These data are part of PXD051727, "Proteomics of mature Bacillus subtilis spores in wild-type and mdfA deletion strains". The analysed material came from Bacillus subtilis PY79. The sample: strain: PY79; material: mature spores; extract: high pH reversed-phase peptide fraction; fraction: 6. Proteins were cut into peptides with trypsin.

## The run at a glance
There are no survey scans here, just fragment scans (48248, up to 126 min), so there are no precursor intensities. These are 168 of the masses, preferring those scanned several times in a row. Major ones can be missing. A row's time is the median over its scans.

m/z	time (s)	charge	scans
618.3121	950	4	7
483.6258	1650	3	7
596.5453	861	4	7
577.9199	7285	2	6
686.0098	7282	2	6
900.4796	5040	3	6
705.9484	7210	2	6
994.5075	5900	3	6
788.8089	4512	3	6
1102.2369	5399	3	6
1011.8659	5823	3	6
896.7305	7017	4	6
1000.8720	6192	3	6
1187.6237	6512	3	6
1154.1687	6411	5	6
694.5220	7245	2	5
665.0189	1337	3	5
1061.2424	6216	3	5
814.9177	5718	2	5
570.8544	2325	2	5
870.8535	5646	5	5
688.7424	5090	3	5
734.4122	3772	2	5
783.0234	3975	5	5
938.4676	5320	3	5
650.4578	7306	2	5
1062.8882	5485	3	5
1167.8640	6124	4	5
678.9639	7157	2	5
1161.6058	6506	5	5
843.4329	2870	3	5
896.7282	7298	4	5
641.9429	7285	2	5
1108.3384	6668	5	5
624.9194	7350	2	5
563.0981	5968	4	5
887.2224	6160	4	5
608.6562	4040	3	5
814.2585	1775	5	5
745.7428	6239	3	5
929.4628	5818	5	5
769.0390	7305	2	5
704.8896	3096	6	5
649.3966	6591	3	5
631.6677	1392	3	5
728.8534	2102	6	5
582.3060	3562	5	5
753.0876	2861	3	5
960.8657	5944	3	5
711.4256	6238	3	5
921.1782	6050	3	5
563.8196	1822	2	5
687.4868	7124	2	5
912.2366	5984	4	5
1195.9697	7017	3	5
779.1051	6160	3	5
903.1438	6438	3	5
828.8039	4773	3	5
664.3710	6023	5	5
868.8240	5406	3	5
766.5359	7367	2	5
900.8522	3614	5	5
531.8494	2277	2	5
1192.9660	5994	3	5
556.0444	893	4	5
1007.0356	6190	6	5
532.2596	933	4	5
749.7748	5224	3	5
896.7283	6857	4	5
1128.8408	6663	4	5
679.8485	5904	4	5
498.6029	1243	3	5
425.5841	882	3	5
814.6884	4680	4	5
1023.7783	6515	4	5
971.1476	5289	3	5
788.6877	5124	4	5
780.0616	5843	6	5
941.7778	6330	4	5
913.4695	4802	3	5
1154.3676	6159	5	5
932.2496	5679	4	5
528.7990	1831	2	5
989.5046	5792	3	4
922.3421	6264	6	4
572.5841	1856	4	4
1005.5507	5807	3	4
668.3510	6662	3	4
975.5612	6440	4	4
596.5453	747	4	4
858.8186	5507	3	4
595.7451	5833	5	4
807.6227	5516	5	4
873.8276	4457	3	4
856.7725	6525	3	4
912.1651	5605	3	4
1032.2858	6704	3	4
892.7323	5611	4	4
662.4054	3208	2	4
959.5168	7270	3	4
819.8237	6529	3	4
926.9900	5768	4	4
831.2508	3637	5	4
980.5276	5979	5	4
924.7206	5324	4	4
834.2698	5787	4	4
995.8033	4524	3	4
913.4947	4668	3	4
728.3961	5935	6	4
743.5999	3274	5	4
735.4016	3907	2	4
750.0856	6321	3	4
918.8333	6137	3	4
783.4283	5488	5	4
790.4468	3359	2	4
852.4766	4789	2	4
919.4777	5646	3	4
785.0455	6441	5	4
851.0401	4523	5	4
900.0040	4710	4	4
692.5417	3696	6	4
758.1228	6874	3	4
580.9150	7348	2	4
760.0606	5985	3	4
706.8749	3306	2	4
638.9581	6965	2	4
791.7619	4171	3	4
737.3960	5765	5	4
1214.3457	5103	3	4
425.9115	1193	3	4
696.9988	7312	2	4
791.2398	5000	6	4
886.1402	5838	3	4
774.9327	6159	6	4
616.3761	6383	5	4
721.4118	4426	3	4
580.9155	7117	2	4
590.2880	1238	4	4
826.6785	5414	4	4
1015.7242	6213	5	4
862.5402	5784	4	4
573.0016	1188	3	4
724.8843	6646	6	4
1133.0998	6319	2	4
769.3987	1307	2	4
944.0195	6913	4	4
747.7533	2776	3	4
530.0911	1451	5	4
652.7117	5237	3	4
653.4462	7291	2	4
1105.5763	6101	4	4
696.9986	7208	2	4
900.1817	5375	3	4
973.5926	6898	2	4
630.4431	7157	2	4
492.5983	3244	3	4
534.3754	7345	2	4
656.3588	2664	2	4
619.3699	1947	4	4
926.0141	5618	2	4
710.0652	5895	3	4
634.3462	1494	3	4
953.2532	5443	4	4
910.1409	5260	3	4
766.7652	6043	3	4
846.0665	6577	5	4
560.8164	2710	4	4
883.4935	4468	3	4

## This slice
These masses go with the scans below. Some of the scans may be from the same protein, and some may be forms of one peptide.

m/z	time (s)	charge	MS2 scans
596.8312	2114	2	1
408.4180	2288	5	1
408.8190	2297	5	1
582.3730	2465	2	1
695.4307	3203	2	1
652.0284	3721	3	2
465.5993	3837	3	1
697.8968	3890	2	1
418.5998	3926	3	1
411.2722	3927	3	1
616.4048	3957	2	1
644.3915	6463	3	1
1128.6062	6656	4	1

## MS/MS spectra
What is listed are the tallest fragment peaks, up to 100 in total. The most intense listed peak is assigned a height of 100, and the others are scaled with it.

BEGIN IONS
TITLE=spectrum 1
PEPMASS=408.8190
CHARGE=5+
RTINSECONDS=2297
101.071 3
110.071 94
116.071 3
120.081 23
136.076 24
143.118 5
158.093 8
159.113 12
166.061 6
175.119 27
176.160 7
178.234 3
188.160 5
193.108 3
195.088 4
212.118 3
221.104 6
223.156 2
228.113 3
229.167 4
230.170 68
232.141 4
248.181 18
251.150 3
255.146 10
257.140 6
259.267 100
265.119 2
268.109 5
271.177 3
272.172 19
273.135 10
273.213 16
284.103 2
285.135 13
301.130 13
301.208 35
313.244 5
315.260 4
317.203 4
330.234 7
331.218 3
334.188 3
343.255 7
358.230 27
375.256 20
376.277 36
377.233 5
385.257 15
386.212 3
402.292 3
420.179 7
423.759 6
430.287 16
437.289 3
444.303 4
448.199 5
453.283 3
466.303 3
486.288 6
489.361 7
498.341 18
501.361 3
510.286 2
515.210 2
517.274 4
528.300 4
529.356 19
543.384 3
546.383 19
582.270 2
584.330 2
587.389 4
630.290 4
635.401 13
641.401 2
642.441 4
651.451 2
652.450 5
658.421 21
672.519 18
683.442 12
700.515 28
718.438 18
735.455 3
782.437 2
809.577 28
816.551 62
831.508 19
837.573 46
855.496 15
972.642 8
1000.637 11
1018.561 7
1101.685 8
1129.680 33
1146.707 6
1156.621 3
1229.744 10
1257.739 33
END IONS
Peak annotations: 175.119 (y1), 272.172 (y2), 385.257 (y3), 498.341 (y4), 635.401 (y5), 782.437 (y6), 301.208 (b1), 358.230 (b2), 486.288 (b3), 158.093 (y1-NH3), 255.146 (y2-NH3), 718.438 (y6-CH4SO), 855.496 (y7-CH4SO), 1018.561 (y8-CH4SO), 273.213 (a1), 330.234 (a2), 448.199 (int. FHY), 101.071 (Imm-Q), 110.071 (Imm-H), 120.081 (Imm-F), 136.076 (Imm-Y), 230.170 (cleaved tag)
Rank 1: [TMT6plex]-AGQSVFHYHM[Oxidation]HIIPR via the M+2 peak, secure, 99%
Protein: Protein hit (hit, O07513)

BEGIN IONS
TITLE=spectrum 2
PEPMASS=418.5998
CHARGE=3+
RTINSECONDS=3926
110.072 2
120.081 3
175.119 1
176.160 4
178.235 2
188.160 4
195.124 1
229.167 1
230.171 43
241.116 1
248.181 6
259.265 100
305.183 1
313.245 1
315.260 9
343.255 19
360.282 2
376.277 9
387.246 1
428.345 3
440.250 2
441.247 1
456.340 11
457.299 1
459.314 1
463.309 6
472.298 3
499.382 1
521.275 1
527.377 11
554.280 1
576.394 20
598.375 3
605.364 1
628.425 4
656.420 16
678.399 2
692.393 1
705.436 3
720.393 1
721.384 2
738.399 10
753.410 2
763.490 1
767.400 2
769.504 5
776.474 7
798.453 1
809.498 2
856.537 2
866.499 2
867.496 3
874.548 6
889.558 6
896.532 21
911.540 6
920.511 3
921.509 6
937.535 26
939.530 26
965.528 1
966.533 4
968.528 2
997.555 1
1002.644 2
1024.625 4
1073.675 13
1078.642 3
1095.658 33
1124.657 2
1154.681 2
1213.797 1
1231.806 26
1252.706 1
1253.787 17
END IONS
Peak annotations: 376.277 (y1), 463.309 (y2), 576.394 (y3), 798.453 (y5), 911.540 (y6), 343.255 (b1), 456.340 (b2), 527.377 (b3), 678.399 (b4), 315.260 (a1), 428.345 (a2), 499.382 (a3), 1253.787 (p), 230.171 (cleaved tag)
Rank 1: [TMT6plex]-LIAELSK[TMT6plex] with a sodium ion in place of a proton (+21.982 Da); the site is not settled, probable, 90%
Protein: Pyridoxal 5'-phosphate synthase subunit PdxS (pdxS, P37527)

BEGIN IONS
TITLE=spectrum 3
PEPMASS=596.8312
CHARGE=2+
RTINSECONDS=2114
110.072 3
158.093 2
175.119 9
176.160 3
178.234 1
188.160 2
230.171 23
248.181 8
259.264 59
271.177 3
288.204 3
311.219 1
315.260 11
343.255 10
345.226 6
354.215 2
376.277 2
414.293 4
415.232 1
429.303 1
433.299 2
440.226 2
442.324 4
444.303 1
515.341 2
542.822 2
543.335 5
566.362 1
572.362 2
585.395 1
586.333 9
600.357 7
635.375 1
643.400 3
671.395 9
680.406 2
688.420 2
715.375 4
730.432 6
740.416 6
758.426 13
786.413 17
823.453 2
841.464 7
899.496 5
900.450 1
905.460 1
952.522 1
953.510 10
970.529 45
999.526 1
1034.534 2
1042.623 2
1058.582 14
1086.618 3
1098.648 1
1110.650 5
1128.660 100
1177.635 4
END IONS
Peak annotations: 175.119 (y1), 288.204 (y2), 343.255 (b1), 414.293 (b2), 543.335 (b3), 600.357 (b4), 671.395 (b5), 758.426 (b6), 905.460 (b7), 158.093 (y1-NH3), 271.177 (y2-NH3), 586.333 (y6-CH4SO), 715.375 (y7-CH4SO), 786.413 (y8-CH4SO), 740.416 (b6-H2O), 841.464 (b7-CH4SO), 315.260 (a1), 515.341 (a3), 572.362 (a4), 643.400 (a5), 730.432 (a6), 230.171 (cleaved tag)
Rank 1: [TMT6plex]-IAEGASM[Oxidation]LR, secure, 99%
Protein: Pyridoxal 5'-phosphate synthase subunit PdxS (pdxS, P37527)

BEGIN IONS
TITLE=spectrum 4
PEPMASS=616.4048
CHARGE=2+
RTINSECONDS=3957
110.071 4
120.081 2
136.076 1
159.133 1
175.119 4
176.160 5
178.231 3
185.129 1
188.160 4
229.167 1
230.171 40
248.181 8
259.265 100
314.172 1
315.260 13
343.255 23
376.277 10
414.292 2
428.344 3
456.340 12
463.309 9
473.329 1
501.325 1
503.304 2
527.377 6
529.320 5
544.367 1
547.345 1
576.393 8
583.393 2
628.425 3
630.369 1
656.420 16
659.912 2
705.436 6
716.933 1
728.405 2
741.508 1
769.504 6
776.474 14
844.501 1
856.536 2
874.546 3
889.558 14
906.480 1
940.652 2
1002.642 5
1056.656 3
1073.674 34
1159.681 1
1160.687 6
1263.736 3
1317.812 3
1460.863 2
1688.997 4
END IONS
Compared with scan 2, this peptide measures about 21.98 Da lighter. Recurring here: scan 2's b1, b2, b3, y1, y2 and y3. Shifted by that mass: that scan's b4 to 656.420, y5 to 776.474, y6 to 889.558.
Peak annotations: 376.277 (y1), 463.309 (y2), 576.393 (y3), 705.436 (y4), 776.474 (y5), 889.558 (y6), 343.255 (b1), 456.340 (b2), 527.377 (b3), 656.420 (b4), 769.504 (b5), 856.536 (b6), 315.260 (a1), 428.344 (a2), 628.425 (a4), 741.508 (a5), 314.172 (int. IAE), 230.171 (cleaved tag)
Rank 1: [TMT6plex]-LIAELSK[TMT6plex], secure, 99%
Protein: Pyridoxal 5'-phosphate synthase subunit PdxS (pdxS, P37527)

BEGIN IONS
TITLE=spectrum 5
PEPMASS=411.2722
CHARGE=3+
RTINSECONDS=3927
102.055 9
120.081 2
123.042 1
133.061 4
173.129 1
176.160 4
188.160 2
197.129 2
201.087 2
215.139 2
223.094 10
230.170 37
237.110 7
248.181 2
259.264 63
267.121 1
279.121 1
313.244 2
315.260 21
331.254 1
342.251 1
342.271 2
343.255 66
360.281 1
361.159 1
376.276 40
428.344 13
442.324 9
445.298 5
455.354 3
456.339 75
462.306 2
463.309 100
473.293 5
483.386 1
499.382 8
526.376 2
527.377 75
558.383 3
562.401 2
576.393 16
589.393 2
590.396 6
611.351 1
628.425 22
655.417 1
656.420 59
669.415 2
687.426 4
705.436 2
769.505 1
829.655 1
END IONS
The same neutral mass as scan 4, in a different charge state and at about the same time. Shared peaks include that scan's b2, b3, b4, b5, y1, y2, y3 and y4.
Peak annotations: 376.276 (y1), 463.309 (y2), 576.393 (y3), 705.436 (y4), 343.255 (b1), 456.339 (b2), 527.377 (b3), 656.420 (b4), 769.505 (b5), 445.298 (y2-H2O), 558.383 (y3-H2O), 687.426 (y4-H2O), 315.260 (a1), 428.344 (a2), 499.382 (a3), 628.425 (a4), 201.087 (int. AE), 102.055 (Imm-E), 230.170 (cleaved tag)
Rank 1: [TMT6plex]-LIAELSK[TMT6plex], secure, 99%
Protein: Pyridoxal 5'-phosphate synthase subunit PdxS (pdxS, P37527)

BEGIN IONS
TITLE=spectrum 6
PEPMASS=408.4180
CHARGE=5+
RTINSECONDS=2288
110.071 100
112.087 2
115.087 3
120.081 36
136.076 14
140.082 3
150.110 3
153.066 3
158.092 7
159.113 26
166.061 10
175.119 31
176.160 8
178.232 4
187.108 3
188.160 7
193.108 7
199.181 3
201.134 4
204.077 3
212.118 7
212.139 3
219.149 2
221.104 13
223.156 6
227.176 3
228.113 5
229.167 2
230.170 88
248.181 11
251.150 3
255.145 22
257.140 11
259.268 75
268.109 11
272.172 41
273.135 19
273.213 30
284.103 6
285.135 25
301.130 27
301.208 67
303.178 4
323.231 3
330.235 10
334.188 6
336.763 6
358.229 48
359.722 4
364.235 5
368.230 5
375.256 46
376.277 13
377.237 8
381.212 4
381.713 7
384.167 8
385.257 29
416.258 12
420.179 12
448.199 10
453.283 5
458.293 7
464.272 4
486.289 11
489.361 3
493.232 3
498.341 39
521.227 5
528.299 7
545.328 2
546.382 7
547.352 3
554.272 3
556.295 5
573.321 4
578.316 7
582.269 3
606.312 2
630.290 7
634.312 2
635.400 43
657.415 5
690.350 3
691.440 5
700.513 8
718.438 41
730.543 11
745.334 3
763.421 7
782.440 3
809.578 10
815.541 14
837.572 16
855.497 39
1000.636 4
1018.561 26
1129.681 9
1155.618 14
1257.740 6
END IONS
Peak annotations: 175.119 (y1), 272.172 (y2), 385.257 (y3), 498.341 (y4), 635.400 (y5), 782.440 (y6), 301.208 (b1), 358.229 (b2), 486.289 (b3), 573.321 (b4), 158.092 (y1-NH3), 255.145 (y2-NH3), 368.230 (y3-NH3), 718.438 (y6-CH4SO), 855.497 (y7-CH4SO), 1018.561 (y8-CH4SO), 1155.618 (y9-CH4SO), 556.295 (b4-NH3), 273.213 (a1), 330.235 (a2), 458.293 (a3), 545.328 (a4), 364.235 (int. HII), 448.199 (int. FHY), 110.071 (Imm-H), 112.087 (Imm-R-NH3), 120.081 (Imm-F), 136.076 (Imm-Y), 230.170 (cleaved tag)
Rank 1: [TMT6plex]-AGQSVFHYHM[Oxidation]HIIPR, secure, 99%
Protein: Protein hit (hit, O07513)

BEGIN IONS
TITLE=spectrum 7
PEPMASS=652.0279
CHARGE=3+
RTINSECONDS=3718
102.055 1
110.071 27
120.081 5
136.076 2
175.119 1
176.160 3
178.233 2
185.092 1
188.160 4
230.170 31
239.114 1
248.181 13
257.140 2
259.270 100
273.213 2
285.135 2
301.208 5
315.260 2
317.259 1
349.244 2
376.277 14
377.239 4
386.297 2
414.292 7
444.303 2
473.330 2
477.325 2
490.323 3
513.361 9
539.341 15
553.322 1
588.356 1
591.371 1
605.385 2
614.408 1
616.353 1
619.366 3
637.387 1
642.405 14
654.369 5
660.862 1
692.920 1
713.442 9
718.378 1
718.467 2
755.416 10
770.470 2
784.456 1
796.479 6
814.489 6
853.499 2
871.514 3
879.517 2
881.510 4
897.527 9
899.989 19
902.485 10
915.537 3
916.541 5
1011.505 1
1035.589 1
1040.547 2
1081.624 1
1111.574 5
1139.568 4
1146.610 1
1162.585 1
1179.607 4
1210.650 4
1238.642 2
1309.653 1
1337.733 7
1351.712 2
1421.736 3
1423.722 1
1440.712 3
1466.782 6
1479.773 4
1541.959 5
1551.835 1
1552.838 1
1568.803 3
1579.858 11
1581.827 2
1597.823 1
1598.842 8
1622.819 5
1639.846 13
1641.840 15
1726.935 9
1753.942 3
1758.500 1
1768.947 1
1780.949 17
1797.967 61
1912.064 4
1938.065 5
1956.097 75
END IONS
Peak annotations: 376.277 (y1), 539.341 (y2), 654.369 (y3), 755.416 (y4), 902.485 (y5), 301.208 (b1), 414.292 (b2), 513.361 (b3), 642.405 (b4), 713.442 (b5), 814.489 (b6), 915.537 (b7), 1423.722 (y10-H2O), 796.479 (b6-H2O), 897.527 (b7-H2O), 273.213 (a1), 386.297 (a2), 614.408 (a4), 102.055 (Imm-E), 110.071 (Imm-H), 120.081 (Imm-F), 136.076 (Imm-Y), 230.170 (cleaved tag)
Rank 1: [TMT6plex]-AIVEATTHFTDYK[TMT6plex], secure, 99%
Protein: Pyridoxal 5'-phosphate synthase subunit PdxS (pdxS, P37527)

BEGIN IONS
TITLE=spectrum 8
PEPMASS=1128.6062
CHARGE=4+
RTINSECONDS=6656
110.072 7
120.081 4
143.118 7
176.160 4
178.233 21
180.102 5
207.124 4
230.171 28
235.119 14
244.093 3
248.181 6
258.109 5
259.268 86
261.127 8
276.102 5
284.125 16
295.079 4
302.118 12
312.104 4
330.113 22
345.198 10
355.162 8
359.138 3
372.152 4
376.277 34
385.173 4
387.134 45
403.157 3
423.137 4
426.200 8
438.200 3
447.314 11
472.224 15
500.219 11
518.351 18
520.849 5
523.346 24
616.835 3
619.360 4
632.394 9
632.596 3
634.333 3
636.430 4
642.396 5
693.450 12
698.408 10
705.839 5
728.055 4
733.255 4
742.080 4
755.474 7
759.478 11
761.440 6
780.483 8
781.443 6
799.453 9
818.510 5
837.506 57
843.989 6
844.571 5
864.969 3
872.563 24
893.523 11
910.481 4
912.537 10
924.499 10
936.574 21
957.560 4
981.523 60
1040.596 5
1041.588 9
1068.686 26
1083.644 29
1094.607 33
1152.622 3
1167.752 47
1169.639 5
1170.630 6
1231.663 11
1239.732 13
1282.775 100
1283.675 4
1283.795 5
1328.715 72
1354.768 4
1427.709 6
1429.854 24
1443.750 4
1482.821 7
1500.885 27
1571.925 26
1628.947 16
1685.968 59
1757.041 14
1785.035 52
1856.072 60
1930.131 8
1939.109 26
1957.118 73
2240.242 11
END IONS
Peak annotations: 376.277 (y1), 523.346 (y2), 636.430 (y3), 693.450 (y4), 780.483 (y5), 837.506 (y6), 936.574 (y7), 1083.644 (y8), 1239.732 (y10), 1354.768 (y11), 1482.821 (y13), 345.198 (b1), 759.478 (b3), 872.563 (b4), 1068.686 (b6), 1167.752 (b7), 632.394 (b8-H2O²⁺), 1939.109 (b16-NH3), 844.571 (a4), 244.093 (int. GAD), 258.109 (int. ADA), 284.125 (int. PAD), 355.162 (int. PADA), 385.173 (int. TPAD), 423.137 (int. M[Oxidation]M[Oxidation]Q), 426.200 (int. PADAA), 120.081 (Imm-F), 230.171 (cleaved tag)
Rank 1: [TMT6plex]-DGK[TMT6plex]LPVVNFAAGGVATPADAALM[Oxidation]M[Oxidation]QLGADGVFVGSGIFK[TMT6plex], probable, 90%
Protein: Pyridoxal 5'-phosphate synthase subunit PdxS (pdxS, P37527)

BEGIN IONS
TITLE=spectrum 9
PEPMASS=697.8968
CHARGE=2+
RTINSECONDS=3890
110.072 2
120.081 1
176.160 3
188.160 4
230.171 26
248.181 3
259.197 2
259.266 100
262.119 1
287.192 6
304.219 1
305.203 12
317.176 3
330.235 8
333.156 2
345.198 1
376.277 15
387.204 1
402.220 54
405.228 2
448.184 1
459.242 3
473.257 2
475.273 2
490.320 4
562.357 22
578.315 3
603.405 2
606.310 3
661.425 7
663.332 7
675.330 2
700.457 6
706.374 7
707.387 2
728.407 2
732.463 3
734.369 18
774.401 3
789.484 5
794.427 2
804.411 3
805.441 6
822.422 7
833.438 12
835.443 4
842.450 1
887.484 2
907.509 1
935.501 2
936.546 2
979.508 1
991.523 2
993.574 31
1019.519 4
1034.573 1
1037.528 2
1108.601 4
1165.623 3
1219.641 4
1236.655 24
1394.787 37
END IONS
Peak annotations: 376.277 (y1), 562.357 (y2), 661.425 (y3), 732.463 (y4), 789.484 (y5), 936.546 (y6), 993.574 (y7), 1108.601 (y8), 287.192 (b1), 402.220 (b2), 459.242 (b3), 606.310 (b4), 663.332 (b5), 734.369 (b6), 833.438 (b7), 1019.519 (b8), 259.197 (a1), 578.315 (a4), 706.374 (a6), 805.441 (a7), 991.523 (a8), 1394.787 (p), 262.119 (int. GFG), 333.156 (int. GFGA), 120.081 (Imm-F), 230.171 (cleaved tag)
Rank 1: [TMT6plex]-GDGFGAVWK[TMT6plex], secure, 99%
Protein: Protein hit (hit, O07513)

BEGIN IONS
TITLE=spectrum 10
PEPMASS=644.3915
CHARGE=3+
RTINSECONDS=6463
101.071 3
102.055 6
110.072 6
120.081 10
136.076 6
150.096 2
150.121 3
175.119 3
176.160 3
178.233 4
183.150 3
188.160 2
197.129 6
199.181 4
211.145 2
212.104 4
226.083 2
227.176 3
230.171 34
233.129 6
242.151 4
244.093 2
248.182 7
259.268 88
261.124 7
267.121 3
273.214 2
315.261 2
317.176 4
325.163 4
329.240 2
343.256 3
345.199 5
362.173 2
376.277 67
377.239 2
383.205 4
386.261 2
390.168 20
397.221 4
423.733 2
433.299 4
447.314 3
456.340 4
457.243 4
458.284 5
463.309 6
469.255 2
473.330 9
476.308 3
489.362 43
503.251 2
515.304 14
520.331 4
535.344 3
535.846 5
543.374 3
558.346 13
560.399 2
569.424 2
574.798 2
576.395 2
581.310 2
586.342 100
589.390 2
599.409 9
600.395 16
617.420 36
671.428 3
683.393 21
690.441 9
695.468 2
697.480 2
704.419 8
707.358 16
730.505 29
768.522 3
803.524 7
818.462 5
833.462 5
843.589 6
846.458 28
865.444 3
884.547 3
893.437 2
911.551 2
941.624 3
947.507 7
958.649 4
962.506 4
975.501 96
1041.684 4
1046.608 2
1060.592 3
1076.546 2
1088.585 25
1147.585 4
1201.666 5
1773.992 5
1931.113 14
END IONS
Peak annotations: 376.277 (y1), 489.362 (y2), 617.420 (y3), 730.505 (y4), 843.589 (y5), 345.199 (b1), 458.284 (b2), 515.304 (b3), 586.342 (b4), 683.393 (b5), 846.458 (b6), 975.501 (b7), 1088.585 (b8), 1201.666 (b9), 599.409 (y3-H2O), 600.395 (y3-NH3), 558.346 (a4), 818.462 (a6), 947.507 (a7), 1060.592 (a8), 199.181 (int. LL-CO), 227.176 (int. LL), 233.129 (int. PY-CO), 242.151 (int. LQ), 261.124 (int. PY), 390.168 (int. PYE), 503.251 (int. PYEL), 101.071 (Imm-Q), 102.055 (Imm-E), 136.076 (Imm-Y), 230.171 (cleaved tag)
Rank 1: [TMT6plex]-N[Deamidated]LGAPYELLLQIK[TMT6plex], secure, 99%
Protein: Pyridoxal 5'-phosphate synthase subunit PdxS (pdxS, P37527)

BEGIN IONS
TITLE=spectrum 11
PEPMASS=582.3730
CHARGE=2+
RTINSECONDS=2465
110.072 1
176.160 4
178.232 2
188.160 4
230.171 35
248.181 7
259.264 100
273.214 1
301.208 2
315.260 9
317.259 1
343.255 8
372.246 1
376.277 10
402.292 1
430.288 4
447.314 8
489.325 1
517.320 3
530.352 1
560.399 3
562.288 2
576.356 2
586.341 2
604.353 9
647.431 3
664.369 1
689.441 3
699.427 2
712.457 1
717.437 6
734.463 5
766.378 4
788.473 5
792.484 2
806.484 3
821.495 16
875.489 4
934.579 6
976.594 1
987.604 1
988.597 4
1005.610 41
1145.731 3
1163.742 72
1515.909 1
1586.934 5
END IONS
Peak annotations: 376.277 (y1), 447.314 (y2), 560.399 (y3), 647.431 (y4), 734.463 (y5), 821.495 (y6), 343.255 (b1), 430.288 (b2), 517.320 (b3), 604.353 (b4), 717.437 (b5), 788.473 (b6), 586.341 (b4-H2O), 699.427 (b5-H2O), 315.260 (a1), 402.292 (a2), 489.325 (a3), 576.356 (a4), 689.441 (a5), 1163.742 (p), 230.171 (cleaved tag)
Rank 1: [TMT6plex]-ISSSIAK[TMT6plex], secure, 99%
Protein: Protein hit (hit, O07513)

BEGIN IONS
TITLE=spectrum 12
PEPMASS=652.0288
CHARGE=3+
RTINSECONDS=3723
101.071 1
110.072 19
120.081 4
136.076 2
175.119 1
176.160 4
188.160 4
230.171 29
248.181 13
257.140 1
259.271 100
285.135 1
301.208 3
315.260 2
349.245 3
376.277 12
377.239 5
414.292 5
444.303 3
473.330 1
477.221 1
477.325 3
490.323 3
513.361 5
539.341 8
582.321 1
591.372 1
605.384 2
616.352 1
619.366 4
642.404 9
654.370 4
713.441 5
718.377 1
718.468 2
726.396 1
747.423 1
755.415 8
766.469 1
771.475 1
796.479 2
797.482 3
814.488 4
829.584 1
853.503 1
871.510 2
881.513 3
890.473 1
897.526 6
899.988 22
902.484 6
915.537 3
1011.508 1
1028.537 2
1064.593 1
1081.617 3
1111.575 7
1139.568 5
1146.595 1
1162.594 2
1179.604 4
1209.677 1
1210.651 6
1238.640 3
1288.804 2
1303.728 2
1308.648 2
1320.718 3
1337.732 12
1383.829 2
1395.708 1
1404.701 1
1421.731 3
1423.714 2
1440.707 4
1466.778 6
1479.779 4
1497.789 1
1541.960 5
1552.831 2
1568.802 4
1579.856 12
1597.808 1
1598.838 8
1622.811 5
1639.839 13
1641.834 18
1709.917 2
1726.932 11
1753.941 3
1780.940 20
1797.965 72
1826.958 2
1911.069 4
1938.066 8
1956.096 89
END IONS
Same precursor as scan 7 and at about the same time. The peaks in common include that scan's b5, b6, b7, y1, y2, y3, y4 and y5.
Peak annotations: 376.277 (y1), 539.341 (y2), 654.370 (y3), 755.415 (y4), 902.484 (y5), 301.208 (b1), 414.292 (b2), 513.361 (b3), 642.404 (b4), 713.441 (b5), 814.488 (b6), 915.537 (b7), 1423.714 (y10-H2O), 796.479 (b6-H2O), 897.526 (b7-H2O), 110.072 (Imm-H), 120.081 (Imm-F), 136.076 (Imm-Y), 230.171 (cleaved tag)
Rank 1: [TMT6plex]-AIVEATTHFTDYK[TMT6plex], secure, 99%
Protein: Pyridoxal 5'-phosphate synthase subunit PdxS (pdxS, P37527)

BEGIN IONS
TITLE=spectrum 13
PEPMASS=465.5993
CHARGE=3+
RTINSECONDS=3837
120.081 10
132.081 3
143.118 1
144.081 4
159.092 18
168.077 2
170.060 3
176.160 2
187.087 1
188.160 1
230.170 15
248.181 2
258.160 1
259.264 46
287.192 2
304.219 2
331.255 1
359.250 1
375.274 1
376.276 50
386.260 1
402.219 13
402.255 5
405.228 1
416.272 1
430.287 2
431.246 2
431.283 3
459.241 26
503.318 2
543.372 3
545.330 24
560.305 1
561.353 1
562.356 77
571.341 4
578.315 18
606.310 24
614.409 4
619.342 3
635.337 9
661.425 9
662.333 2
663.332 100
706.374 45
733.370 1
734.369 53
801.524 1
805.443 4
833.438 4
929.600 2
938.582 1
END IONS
Same neutral mass as scan 9, in a different charge state. Shared peaks include that scan's b3, b4, b5, b6, b7, y1, y2 and y3.
Peak annotations: 376.276 (y1), 562.356 (y2), 661.425 (y3), 287.192 (b1), 402.219 (b2), 459.241 (b3), 606.310 (b4), 663.332 (b5), 734.369 (b6), 833.438 (b7), 359.250 (y1-NH3), 545.330 (y2-NH3), 431.246 (a3), 578.315 (a4), 635.337 (a5), 706.374 (a6), 805.443 (a7), 120.081 (Imm-F), 159.092 (Imm-W), 230.170 (cleaved tag)
Rank 1: [TMT6plex]-GDGFGAVWK[TMT6plex], secure, 99%
Protein: Protein hit (hit, O07513)

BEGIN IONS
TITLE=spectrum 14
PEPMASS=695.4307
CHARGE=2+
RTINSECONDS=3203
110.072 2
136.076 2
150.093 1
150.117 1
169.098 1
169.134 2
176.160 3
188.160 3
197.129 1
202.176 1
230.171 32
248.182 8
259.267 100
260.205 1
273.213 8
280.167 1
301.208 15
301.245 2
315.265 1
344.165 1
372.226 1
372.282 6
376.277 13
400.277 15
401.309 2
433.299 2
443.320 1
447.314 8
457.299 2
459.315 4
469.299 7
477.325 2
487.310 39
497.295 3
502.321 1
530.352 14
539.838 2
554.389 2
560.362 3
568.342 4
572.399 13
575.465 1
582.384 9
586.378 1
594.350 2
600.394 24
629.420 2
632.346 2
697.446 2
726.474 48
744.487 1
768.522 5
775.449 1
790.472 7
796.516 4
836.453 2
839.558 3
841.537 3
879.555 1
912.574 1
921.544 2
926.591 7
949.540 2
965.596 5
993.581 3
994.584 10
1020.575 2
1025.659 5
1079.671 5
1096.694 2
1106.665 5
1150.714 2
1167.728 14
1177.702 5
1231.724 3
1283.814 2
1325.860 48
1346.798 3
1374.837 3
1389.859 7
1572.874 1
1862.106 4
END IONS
Peak annotations: 376.277 (y1), 447.314 (y2), 594.350 (y3), 790.472 (y5), 301.208 (b1), 400.277 (b2), 487.310 (b3), 600.394 (b4), 697.446 (b5), 796.516 (b6), 530.352 (y3-CH4SO), 629.420 (y4-CH4SO), 726.474 (y5-CH4SO), 839.558 (y6-CH4SO), 926.591 (y7-CH4SO), 1025.659 (y8-CH4SO), 469.299 (b3-H2O), 582.384 (b4-H2O), 879.555 (b7-CH4SO), 273.213 (a1), 372.282 (a2), 459.315 (a3), 572.399 (a4), 768.522 (a6), 1389.859 (p), 344.165 (int. PVM[Oxidation]), 230.171 (cleaved tag)
Rank 1: [TMT6plex]-AVSIPVM[Oxidation]AK[TMT6plex], secure, 99%
Protein: Pyridoxal 5'-phosphate synthase subunit PdxS (pdxS, P37527)

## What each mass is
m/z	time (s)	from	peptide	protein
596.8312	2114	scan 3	[TMT6plex]-IAEGASM[Oxidation]LR	pdxS
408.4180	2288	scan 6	[TMT6plex]-AGQSVFHYHM[Oxidation]HIIPR	hit
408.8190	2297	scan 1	[TMT6plex]-AGQSVFHYHM[Oxidation]HIIPR via the M+2 peak	hit
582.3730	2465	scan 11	[TMT6plex]-ISSSIAK[TMT6plex]	hit
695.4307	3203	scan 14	[TMT6plex]-AVSIPVM[Oxidation]AK[TMT6plex]	pdxS
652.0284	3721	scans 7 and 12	[TMT6plex]-AIVEATTHFTDYK[TMT6plex]	pdxS
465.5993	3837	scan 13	[TMT6plex]-GDGFGAVWK[TMT6plex]	hit
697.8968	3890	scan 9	[TMT6plex]-GDGFGAVWK[TMT6plex]	hit
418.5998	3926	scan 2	[TMT6plex]-LIAELSK[TMT6plex] plus a sodium ion in place of a proton (+21.982 Da), site not determined	pdxS
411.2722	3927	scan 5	[TMT6plex]-LIAELSK[TMT6plex]	pdxS
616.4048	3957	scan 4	[TMT6plex]-LIAELSK[TMT6plex]	pdxS
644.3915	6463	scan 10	[TMT6plex]-N[Deamidated]LGAPYELLLQIK[TMT6plex]	pdxS
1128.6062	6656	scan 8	[TMT6plex]-DGK[TMT6plex]LPVVNFAAGGVATPADAALM[Oxidation]M[Oxidation]QLGADGVFVGSGIFK[TMT6plex]	pdxS

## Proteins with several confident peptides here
- Scans 1, 6, 9, 11 and 13: 3 peptides of Protein hit (hit, O07513). These scans cover residues 94-108, 112-120 and 134-140 of its 145 residues.
- Scans 2, 3, 4, 5, 7, 8, 10, 12 and 14: 6 peptides of Pyridoxal 5'-phosphate synthase subunit PdxS (pdxS, P37527). These scans cover residues 73-81, 139-147, 188-200, 202-240 and 250-269 of its 294 residues.